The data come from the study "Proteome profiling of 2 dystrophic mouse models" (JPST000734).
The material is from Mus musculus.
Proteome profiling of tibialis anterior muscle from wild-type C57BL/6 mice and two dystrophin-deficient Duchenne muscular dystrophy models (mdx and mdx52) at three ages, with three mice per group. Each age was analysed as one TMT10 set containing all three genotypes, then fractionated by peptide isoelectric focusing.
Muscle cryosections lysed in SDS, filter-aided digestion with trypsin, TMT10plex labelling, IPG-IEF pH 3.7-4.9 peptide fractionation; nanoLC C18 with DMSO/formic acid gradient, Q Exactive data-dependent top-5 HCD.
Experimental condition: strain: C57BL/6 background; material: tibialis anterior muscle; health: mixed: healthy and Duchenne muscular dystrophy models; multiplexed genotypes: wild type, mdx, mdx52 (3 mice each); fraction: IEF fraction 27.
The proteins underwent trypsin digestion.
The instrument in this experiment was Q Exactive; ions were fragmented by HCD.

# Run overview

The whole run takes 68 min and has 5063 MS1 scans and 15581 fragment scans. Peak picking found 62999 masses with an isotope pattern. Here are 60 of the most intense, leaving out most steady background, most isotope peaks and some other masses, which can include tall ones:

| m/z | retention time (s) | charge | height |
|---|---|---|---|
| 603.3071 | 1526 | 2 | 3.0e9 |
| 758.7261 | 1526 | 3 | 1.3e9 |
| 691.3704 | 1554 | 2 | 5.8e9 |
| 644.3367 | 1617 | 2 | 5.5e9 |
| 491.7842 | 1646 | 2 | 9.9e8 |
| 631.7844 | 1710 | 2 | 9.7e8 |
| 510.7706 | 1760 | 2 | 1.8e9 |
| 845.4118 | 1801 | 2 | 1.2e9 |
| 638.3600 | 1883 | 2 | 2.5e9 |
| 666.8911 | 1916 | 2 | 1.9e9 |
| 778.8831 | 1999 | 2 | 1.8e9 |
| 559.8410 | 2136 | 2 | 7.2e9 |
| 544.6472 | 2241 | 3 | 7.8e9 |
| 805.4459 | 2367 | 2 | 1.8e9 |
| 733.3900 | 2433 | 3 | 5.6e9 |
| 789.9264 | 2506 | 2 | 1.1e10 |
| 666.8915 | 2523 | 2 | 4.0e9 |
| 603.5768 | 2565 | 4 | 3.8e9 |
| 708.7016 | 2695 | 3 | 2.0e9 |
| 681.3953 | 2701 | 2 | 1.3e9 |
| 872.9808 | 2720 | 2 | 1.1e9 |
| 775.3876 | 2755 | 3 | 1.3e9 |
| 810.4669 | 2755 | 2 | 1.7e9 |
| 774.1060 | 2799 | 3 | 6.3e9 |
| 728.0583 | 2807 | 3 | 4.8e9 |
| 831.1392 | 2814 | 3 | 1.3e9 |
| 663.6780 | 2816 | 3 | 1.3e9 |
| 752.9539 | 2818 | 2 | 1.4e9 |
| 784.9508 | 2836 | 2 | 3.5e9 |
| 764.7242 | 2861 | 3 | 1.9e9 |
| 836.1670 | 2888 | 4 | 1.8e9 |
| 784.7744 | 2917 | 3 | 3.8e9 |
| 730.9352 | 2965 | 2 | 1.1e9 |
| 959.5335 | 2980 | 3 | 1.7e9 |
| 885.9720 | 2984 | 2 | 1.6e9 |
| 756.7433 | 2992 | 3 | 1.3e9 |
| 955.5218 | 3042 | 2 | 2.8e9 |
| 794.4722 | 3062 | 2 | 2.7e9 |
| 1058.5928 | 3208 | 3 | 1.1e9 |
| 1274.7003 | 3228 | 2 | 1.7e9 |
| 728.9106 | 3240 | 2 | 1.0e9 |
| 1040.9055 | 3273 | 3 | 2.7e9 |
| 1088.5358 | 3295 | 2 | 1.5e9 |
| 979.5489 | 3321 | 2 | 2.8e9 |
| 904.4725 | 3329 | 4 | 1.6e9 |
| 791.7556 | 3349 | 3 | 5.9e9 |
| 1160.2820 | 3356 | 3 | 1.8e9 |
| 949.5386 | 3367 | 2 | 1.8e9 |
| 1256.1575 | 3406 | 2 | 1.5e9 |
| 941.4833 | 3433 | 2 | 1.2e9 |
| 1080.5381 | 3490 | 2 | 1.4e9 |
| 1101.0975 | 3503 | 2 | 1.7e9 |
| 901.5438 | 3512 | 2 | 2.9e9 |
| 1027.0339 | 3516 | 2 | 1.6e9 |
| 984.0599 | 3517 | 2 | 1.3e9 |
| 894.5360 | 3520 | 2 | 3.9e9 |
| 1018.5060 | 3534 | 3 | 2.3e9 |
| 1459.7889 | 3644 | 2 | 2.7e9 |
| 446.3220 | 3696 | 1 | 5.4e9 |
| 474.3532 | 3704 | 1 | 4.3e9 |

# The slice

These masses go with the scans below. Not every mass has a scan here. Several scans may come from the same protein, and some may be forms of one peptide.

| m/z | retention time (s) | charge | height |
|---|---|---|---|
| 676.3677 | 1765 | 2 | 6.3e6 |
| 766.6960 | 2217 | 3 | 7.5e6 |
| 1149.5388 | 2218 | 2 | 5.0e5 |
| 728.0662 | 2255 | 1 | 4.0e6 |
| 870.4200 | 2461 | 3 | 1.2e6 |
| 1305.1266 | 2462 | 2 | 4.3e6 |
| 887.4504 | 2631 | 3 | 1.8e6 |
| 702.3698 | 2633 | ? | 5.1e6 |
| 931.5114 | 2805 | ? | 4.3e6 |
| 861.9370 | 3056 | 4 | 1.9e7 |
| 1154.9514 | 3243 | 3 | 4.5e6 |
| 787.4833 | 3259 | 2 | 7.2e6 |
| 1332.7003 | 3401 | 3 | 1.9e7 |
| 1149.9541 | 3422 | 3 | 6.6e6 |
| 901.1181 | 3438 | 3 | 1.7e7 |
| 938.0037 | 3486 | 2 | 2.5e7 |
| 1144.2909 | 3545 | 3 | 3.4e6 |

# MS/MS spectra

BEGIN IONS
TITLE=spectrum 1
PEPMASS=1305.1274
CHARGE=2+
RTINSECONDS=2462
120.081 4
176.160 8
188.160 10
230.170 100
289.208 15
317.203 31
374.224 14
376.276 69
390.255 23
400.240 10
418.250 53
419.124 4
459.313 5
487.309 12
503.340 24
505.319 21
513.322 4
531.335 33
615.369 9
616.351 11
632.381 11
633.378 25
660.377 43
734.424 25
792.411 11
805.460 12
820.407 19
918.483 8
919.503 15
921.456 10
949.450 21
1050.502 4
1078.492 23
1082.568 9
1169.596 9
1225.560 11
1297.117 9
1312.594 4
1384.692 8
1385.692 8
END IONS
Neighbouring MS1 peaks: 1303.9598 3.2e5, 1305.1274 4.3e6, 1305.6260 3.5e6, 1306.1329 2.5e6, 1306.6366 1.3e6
Leading candidate: (+229.16)-STIEC(+57.02)EEFSQSYNATQEK(+229.16) 0.99
Protein: Xin actin-binding repeat-containing protein 2 (Xirp2, Q4U4S6)
Ions assigned: y1 = 376.276 | y2 = 505.319 | y3 = 633.378 | y4 = 734.424 | y5 = 805.460 | y6 = 919.503 | y7 = 1082.568 | y8 = 1169.596 | y10 = 1384.692 | b1 = 317.203 | b2 = 418.250 | b3 = 531.335 | b4 = 660.377 | b5 = 820.407 | b6 = 949.450 | b7 = 1078.492 | b8 = 1225.560 | b9 = 1312.594 | y2-H2O = 487.309 | y3-H2O = 615.369 | y3-NH3 = 616.351 | b2-H2O = 400.240 | b3-H2O = 513.322 | a1 = 289.208 | a2 = 390.255 | a3 = 503.340 | a4 = 632.381 | a5 = 792.411 | a6 = 921.456 | a7 = 1050.502 | internal EC(+57.02)E = 419.124 | imm(F) = 120.081 | tag ion = 230.170 | y10+i = 1385.692

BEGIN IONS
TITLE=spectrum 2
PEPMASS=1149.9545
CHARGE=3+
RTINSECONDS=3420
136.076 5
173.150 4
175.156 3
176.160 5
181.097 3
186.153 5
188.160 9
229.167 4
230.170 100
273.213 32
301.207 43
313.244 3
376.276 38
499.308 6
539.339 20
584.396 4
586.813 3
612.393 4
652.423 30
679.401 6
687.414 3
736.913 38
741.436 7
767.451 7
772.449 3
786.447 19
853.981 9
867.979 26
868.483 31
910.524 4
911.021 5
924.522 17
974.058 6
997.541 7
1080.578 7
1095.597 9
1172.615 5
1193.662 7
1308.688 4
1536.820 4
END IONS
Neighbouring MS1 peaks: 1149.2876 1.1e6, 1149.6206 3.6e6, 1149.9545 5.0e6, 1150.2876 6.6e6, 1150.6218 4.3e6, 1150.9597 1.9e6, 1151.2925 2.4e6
Leading candidate: (+229.16)-APTIEQMK(+229.16)DVYIVQDLM(+15.99)ETDLYK(+229.16) isolated at M+1 0.99
Protein: Mitogen-activated protein kinase 1 (Mapk1, P63085)
Ions assigned: y1 = 376.276 | y2 = 539.339 | y3 = 652.423 | y4 = 767.451 | y6 = 997.541 | b1 = 301.207 | b3 = 499.308 | b4 = 612.393 | b5 = 741.436 | b8^2 = 679.401 | b9^2 = 736.913 | b10^2 = 786.447 | b11^2 = 867.979 | b12^2 = 924.522 | b13^2 = 974.058 | b15^2 = 1095.597 | y7-CH4SO = 1080.578 | y8-CH4SO = 1193.662 | y9-CH4SO = 1308.688 | a1 = 273.213 | a4 = 584.396 | imm(Y) = 136.076 | tag ion = 230.170 | b11^2+i = 868.483

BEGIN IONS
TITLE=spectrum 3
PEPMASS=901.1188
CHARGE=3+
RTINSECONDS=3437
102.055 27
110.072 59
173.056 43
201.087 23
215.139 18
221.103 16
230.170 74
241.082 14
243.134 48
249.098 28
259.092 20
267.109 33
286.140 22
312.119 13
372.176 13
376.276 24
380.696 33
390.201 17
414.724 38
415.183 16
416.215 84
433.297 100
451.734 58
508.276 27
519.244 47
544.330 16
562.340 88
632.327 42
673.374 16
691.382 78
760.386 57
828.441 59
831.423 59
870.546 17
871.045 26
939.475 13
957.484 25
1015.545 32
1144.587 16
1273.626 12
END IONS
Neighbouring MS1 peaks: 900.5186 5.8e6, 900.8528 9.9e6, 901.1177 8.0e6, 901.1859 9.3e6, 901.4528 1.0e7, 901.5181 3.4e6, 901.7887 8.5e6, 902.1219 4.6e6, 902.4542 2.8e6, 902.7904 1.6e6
Leading candidate: (+229.16)-C(+57.02)ELQAALEEAEASLEHEEGK(+229.16) 0.50; alternatively (+229.16)-C(+57.02)EIQAALEEAEASLEHEEGK(+229.16) 0.50
The sequence fits with Ile and with Leu.
Protein: Myosin-2 (Myh2, G3UW82) (or a close relative)
Ions assigned for the leading candidate: y1 = 376.276 | y2 = 433.297 | y3 = 562.340 | y4 = 691.382 | y5 = 828.441 | y5^2 = 414.724 | y6 = 957.484 | b1 = 390.201 | b2 = 519.244 | b3 = 632.327 | b4 = 760.386 | b5 = 831.423 | b7 = 1015.545 | b8 = 1144.587 | b9 = 1273.626 | y3-H2O = 544.330 | y4-H2O = 673.374 | y6-H2O = 939.475 | internal EA = 201.087 | internal EL-CO = 215.139 | internal EE-H2O = 241.082 | internal EL = 243.134 | internal EH-H2O = 249.098 | internal EE = 259.092 | internal EH = 267.109 | internal LEE = 372.176 | imm(E) = 102.055 | imm(H) = 110.072 | tag ion = 230.170

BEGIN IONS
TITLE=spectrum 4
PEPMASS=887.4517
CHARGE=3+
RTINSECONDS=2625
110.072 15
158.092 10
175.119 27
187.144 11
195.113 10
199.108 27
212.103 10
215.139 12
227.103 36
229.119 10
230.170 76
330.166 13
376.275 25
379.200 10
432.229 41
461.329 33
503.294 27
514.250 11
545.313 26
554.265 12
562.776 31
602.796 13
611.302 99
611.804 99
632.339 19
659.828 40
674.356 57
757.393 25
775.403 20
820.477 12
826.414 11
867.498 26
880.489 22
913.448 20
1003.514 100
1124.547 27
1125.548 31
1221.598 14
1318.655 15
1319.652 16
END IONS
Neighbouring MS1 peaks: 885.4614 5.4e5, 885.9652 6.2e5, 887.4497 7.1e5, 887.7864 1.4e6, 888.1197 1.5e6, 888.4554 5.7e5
Leading candidate: (+229.16)-SDIETLDIPEPPPNSGHESQLR 0.99
Protein: Ubiquitin domain-containing protein 2 (Ubtd2, Q6PGH0)
Ions assigned: y1 = 175.119 | y4 = 503.294 | y5 = 632.339 | y7 = 826.414 | y8 = 913.448 | y9^2 = 514.250 | y10 = 1124.547 | y10^2 = 562.776 | y11 = 1221.598 | y11^2 = 611.302 | y12 = 1318.655 | y12^2 = 659.828 | b2 = 432.229 | b3 = 545.313 | b4 = 674.356 | b5 = 775.403 | b7 = 1003.514 | y1-NH3 = 158.092 | y10-NH3^2 = 554.265 | b5-H2O = 757.393 | internal TL-CO = 187.144 | internal PP = 195.113 | internal PE-CO = 199.108 | internal PN = 212.103 | internal TL = 215.139 | internal PE = 227.103 | internal DI = 229.119 | internal TLD = 330.166 | imm(H) = 110.072 | tag ion = 230.170 | y11^2+i = 611.804 | y10+i = 1125.548 | y12+i = 1319.652

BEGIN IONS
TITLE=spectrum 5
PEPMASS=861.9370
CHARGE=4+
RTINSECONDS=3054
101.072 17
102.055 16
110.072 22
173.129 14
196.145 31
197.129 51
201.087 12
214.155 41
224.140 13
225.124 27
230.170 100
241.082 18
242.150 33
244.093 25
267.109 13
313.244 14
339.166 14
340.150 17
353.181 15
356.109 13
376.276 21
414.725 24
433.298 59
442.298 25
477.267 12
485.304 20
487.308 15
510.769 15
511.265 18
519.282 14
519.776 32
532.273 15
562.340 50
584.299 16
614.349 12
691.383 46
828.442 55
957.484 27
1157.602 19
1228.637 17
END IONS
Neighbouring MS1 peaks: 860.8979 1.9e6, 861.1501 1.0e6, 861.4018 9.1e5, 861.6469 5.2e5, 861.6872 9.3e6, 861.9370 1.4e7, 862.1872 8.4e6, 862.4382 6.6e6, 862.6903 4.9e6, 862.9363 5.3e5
Leading candidate: (+229.16)-EQEK(+229.16)C(+57.02)ELQAALEEAEASLEHEEGK(+229.16) 0.45; alternatively (+229.16)-EQEK(+229.16)C(+57.02)EIQAALEEAEASLEHEEGK(+229.16) 0.45
The sequence fits with Ile and with Leu.
Protein: Myosin-2 (Myh2, G3UW82) (or a close relative)
Ions assigned for the leading candidate: y1 = 376.276 | y2 = 433.298 | y3 = 562.340 | y4 = 691.383 | y5 = 828.442 | y5^2 = 414.725 | y6 = 957.484 | y8 = 1157.602 | y9 = 1228.637 | imm(Q) = 101.072 | imm(E) = 102.055 | imm(H) = 110.072 | tag ion = 230.170

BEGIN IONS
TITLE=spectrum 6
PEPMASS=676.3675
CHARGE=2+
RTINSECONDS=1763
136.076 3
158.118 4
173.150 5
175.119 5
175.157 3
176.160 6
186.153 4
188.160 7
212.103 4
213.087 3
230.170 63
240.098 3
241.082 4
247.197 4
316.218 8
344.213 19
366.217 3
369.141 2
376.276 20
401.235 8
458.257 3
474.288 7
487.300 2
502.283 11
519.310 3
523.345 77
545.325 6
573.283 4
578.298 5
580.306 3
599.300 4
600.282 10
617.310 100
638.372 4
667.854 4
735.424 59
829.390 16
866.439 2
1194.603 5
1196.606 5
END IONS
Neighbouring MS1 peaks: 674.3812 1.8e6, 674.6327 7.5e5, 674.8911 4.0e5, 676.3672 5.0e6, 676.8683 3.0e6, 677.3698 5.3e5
Leading candidate: (+229.16)-NGTDPDFK(+229.16) 0.99
Protein: Protein diaphanous homolog 1 (Diaph1, Q5DTQ4)
Ions assigned: y1 = 376.276 | y2 = 523.345 | y3 = 638.372 | y4 = 735.424 | b1 = 344.213 | b2 = 401.235 | b3 = 502.283 | b4 = 617.310 | b6 = 829.390 | b4-H2O = 599.300 | b4-NH3 = 600.282 | a1 = 316.218 | a3 = 474.288 | parent-NH3^2 = 667.854 | internal DP = 213.087 | tag ion = 230.170

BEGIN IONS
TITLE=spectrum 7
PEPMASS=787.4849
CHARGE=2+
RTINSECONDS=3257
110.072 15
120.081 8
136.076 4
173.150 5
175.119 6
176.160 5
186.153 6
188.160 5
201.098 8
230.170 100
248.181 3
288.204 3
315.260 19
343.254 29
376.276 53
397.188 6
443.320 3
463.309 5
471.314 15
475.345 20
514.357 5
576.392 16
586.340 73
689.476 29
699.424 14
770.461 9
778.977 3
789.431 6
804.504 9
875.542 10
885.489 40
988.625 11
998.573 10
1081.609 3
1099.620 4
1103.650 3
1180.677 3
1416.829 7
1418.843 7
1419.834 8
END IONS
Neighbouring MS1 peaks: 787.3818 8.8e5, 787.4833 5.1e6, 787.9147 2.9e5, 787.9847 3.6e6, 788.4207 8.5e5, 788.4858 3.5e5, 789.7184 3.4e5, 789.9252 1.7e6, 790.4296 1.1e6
Leading candidate: (+229.16)-LQDIADLTVK(+229.16) 0.99
Protein: Myosin-binding protein C, fast-type (Mybpc2, Q5XKE0)
Ions assigned: y1 = 376.276 | y2 = 475.345 | y3 = 576.392 | y4 = 689.476 | y5 = 804.504 | y6 = 875.542 | y7 = 988.625 | y8 = 1103.650 | b1 = 343.254 | b2 = 471.314 | b3 = 586.340 | b4 = 699.424 | b5 = 770.461 | b6 = 885.489 | b7 = 998.573 | b8 = 1099.620 | b8-H2O = 1081.609 | b9-H2O = 1180.677 | a1 = 315.260 | a2 = 443.320 | tag ion = 230.170

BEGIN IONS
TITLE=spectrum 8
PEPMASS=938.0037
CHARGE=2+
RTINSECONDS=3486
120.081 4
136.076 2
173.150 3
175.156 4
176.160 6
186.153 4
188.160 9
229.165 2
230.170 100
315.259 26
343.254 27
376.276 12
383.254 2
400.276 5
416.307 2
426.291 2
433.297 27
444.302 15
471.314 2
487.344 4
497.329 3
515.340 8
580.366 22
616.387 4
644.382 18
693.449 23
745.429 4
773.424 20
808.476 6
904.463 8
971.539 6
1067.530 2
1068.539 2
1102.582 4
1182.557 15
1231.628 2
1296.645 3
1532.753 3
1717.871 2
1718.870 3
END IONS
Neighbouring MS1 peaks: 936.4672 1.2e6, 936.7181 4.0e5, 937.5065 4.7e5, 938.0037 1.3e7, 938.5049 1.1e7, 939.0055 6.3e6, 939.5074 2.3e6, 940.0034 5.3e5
Leading candidate: (+229.16)-ITAEEMYDIFGK(+229.16) 0.99
Protein: Splicing factor 3B subunit 6 (Sf3b6, P59708)
Ions assigned: y1 = 376.276 | y2 = 433.297 | y3 = 580.366 | y4 = 693.449 | y5 = 808.476 | y6 = 971.539 | y7 = 1102.582 | y8 = 1231.628 | y11 = 1532.753 | b1 = 343.254 | b2 = 444.302 | b3 = 515.340 | b4 = 644.382 | b5 = 773.424 | b6 = 904.463 | b7 = 1067.530 | b8 = 1182.557 | b2-H2O = 426.291 | b3-H2O = 497.329 | a1 = 315.259 | a2 = 416.307 | a3 = 487.344 | a4 = 616.387 | a5 = 745.429 | imm(F) = 120.081 | imm(Y) = 136.076 | tag ion = 230.170 | b7+i = 1068.539

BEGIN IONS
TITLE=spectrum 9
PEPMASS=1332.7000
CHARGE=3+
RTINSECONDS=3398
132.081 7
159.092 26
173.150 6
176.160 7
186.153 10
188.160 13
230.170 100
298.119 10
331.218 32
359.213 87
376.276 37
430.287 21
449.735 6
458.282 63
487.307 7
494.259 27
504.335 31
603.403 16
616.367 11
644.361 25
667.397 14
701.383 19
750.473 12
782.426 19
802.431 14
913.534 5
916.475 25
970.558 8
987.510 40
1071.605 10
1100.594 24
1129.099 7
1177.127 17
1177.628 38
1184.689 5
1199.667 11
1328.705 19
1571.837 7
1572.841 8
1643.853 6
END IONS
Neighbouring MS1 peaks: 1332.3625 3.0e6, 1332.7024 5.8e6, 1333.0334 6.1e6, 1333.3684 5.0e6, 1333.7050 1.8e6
Leading candidate: (+229.16)-EVWGTNALVEWQPPK(+229.16)DDGNSEITGYFVQK(+229.16) isolated at M+1 0.85; alternatively anything else 0.15
Protein: Myosin-binding protein C, fast-type (Mybpc2, Q5XKE0)
Ions assigned: y1 = 376.276 | y2 = 504.335 | y3 = 603.403 | y4 = 750.473 | y5 = 913.534 | y6 = 970.558 | y7 = 1071.605 | y8 = 1184.689 | y12 = 1571.837 | y17^2 = 1177.127 | b1 = 359.213 | b2 = 458.282 | b3 = 644.361 | b4 = 701.383 | b5 = 802.431 | b6 = 916.475 | b7 = 987.510 | b8 = 1100.594 | b9 = 1199.667 | b10 = 1328.705 | y2-NH3 = 487.307 | a1 = 331.218 | a2 = 430.287 | a3 = 616.367 | internal PPK(+229.16)D = 667.397 | internal PPK(+229.16)DD = 782.426 | imm(W) = 159.092 | tag ion = 230.170 | y17^2+i = 1177.628 | y12+i = 1572.841

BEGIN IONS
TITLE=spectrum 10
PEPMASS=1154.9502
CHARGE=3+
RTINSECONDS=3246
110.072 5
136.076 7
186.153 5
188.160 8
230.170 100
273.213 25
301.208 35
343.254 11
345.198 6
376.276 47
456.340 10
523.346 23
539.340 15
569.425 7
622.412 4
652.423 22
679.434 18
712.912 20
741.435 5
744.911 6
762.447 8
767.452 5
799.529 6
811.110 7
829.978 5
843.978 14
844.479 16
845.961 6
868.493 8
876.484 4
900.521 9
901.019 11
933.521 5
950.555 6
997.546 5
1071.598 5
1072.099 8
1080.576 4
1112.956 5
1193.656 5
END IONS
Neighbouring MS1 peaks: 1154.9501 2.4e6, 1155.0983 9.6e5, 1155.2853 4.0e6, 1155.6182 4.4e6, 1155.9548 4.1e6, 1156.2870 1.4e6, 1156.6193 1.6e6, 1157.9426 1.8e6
Leading candidate: (+229.16)-APTIEQM(+15.99)K(+229.16)DVYIVQDLM(+15.99)ETDLYK(+229.16) 0.90
Protein: Mitogen-activated protein kinase 1 (Mapk1, P63085)
Ions assigned: y1 = 376.276 | y2 = 539.340 | y3 = 652.423 | y4 = 767.452 | y5 = 868.493 | y6 = 997.546 | b1 = 301.208 | b5 = 741.435 | b9^2 = 744.911 | y7-CH4SO = 1080.576 | y8-CH4SO = 1193.656 | a1 = 273.213 | imm(Y) = 136.076 | tag ion = 230.170

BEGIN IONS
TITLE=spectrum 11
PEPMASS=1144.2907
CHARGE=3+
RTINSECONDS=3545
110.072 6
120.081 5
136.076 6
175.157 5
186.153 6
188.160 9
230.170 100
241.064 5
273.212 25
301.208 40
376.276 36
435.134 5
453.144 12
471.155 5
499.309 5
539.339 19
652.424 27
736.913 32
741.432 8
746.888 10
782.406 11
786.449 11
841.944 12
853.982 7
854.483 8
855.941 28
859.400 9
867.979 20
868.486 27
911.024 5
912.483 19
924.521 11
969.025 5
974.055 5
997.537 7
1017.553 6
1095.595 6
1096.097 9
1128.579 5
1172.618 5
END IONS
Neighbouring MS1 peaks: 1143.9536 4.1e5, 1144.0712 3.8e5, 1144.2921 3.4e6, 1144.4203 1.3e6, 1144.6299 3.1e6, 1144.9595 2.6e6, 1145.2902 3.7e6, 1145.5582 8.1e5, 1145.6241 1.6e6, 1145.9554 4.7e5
Against scan 10, this peptide measures about 31.98 Da lighter. Shared peaks include that scan's b1, b5, y1, y2, y3 and y6.
Leading candidate: (+229.16)-APTIEQMK(+229.16)DVYIVQDLMETDLYK(+229.16) 0.99
Protein: Mitogen-activated protein kinase 1 (Mapk1, P63085)
Ions assigned: y1 = 376.276 | y2 = 539.339 | y3 = 652.424 | y6 = 997.537 | y7 = 1128.579 | b1 = 301.208 | b3 = 499.309 | b5 = 741.432 | b9^2 = 736.913 | b10^2 = 786.449 | b11^2 = 867.979 | b12^2 = 924.521 | b13^2 = 974.055 | b15^2 = 1095.595 | a1 = 273.212 | imm(Y) = 136.076 | tag ion = 230.170 | b11^2+i = 868.486 | b15^2+i = 1096.097

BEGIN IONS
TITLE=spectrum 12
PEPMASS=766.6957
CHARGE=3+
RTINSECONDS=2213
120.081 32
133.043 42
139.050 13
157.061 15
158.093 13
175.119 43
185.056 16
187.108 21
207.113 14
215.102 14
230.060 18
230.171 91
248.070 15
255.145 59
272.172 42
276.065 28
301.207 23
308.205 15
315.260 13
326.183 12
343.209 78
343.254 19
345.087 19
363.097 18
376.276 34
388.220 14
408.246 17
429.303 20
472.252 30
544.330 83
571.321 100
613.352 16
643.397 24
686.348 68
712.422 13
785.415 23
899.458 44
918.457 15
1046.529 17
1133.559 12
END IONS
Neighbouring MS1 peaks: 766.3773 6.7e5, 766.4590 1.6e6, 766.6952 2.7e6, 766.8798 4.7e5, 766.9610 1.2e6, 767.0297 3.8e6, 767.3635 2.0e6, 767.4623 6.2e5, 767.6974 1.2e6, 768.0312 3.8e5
Leading candidate: AK(+229.16)DVC(+57.02)DSC(+57.02)SFNVDVEAPR 0.99
Protein: Myosin-binding protein C, fast-type (Mybpc2, Q5XKE0)
Ions assigned: y1 = 175.119 | y2 = 272.172 | y3 = 343.209 | y4 = 472.252 | y5 = 571.321 | y6 = 686.348 | y7 = 785.415 | y8 = 899.458 | y9 = 1046.529 | y10 = 1133.559 | b2 = 429.303 | b3 = 544.330 | b4 = 643.397 | b6 = 918.457 | y1-NH3 = 158.093 | y2-NH3 = 255.145 | y3-NH3 = 326.183 | internal DV-CO = 187.108 | internal DV = 215.102 | internal SC(+57.02)-H2O = 230.060 | internal SC(+57.02) = 248.070 | internal C(+57.02)D = 276.065 | internal C(+57.02)DS-H2O = 345.087 | internal C(+57.02)DS = 363.097 | imm(F) = 120.081 | imm(C(cam)) = 133.043 | tag ion = 230.171

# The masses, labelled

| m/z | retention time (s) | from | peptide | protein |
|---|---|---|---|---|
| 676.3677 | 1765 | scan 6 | (+229.16)-NGTDPDFK(+229.16) | Diaph1 |
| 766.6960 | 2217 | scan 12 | AK(+229.16)DVC(+57.02)DSC(+57.02)SFNVDVEAPR | Mybpc2 |
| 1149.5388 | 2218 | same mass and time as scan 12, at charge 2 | AK(+229.16)DVC(+57.02)DSC(+57.02)SFNVDVEAPR | Mybpc2 |
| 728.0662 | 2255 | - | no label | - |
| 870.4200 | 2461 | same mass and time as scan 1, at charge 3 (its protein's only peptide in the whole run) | (+229.16)-STIEC(+57.02)EEFSQSYNATQEK(+229.16) | Xirp2 (rests on one peptide) |
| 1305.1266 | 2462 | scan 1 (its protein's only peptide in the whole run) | (+229.16)-STIEC(+57.02)EEFSQSYNATQEK(+229.16) | Xirp2 (rests on one peptide) |
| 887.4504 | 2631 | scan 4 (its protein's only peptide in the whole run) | (+229.16)-SDIETLDIPEPPPNSGHESQLR | Ubtd2 (rests on one peptide) |
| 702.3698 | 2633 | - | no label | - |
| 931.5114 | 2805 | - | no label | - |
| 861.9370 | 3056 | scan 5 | (+229.16)-EQEK(+229.16)C(+57.02)ELQAALEEAEASLEHEEGK(+229.16) (I or L uncertain) | Myh2 (or a close relative) |
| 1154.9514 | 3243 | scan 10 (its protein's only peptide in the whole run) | (+229.16)-APTIEQM(+15.99)K(+229.16)DVYIVQDLM(+15.99)ETDLYK(+229.16) | Mapk1 (rests on one peptide) |
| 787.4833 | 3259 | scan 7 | (+229.16)-LQDIADLTVK(+229.16) | Mybpc2 |
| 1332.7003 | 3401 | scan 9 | (+229.16)-EVWGTNALVEWQPPK(+229.16)DDGNSEITGYFVQK(+229.16) isolated at M+1 | Mybpc2 |
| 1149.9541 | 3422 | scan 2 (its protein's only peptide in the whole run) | (+229.16)-APTIEQMK(+229.16)DVYIVQDLM(+15.99)ETDLYK(+229.16) isolated at M+1 | Mapk1 (rests on one peptide) |
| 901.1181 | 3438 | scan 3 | (+229.16)-C(+57.02)ELQAALEEAEASLEHEEGK(+229.16) (I or L uncertain) | Myh2 (or a close relative) |
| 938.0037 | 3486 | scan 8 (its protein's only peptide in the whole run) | (+229.16)-ITAEEMYDIFGK(+229.16) | Sf3b6 (rests on one peptide) |
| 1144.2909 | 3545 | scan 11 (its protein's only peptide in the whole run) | (+229.16)-APTIEQMK(+229.16)DVYIVQDLMETDLYK(+229.16) | Mapk1 (rests on one peptide) |

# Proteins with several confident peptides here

- Scans 3 and 5: 2 peptides of Myosin-2 (Myh2, G3UW82). These scans cover residues 1541-1564 of its 1942 residues. Each could also come from a close relative.
- Scans 7, 9 and 12: 3 peptides of Myosin-binding protein C, fast-type (Mybpc2, Q5XKE0). These scans cover residues 136-153, 437-446 and 938-966 of its 1136 residues.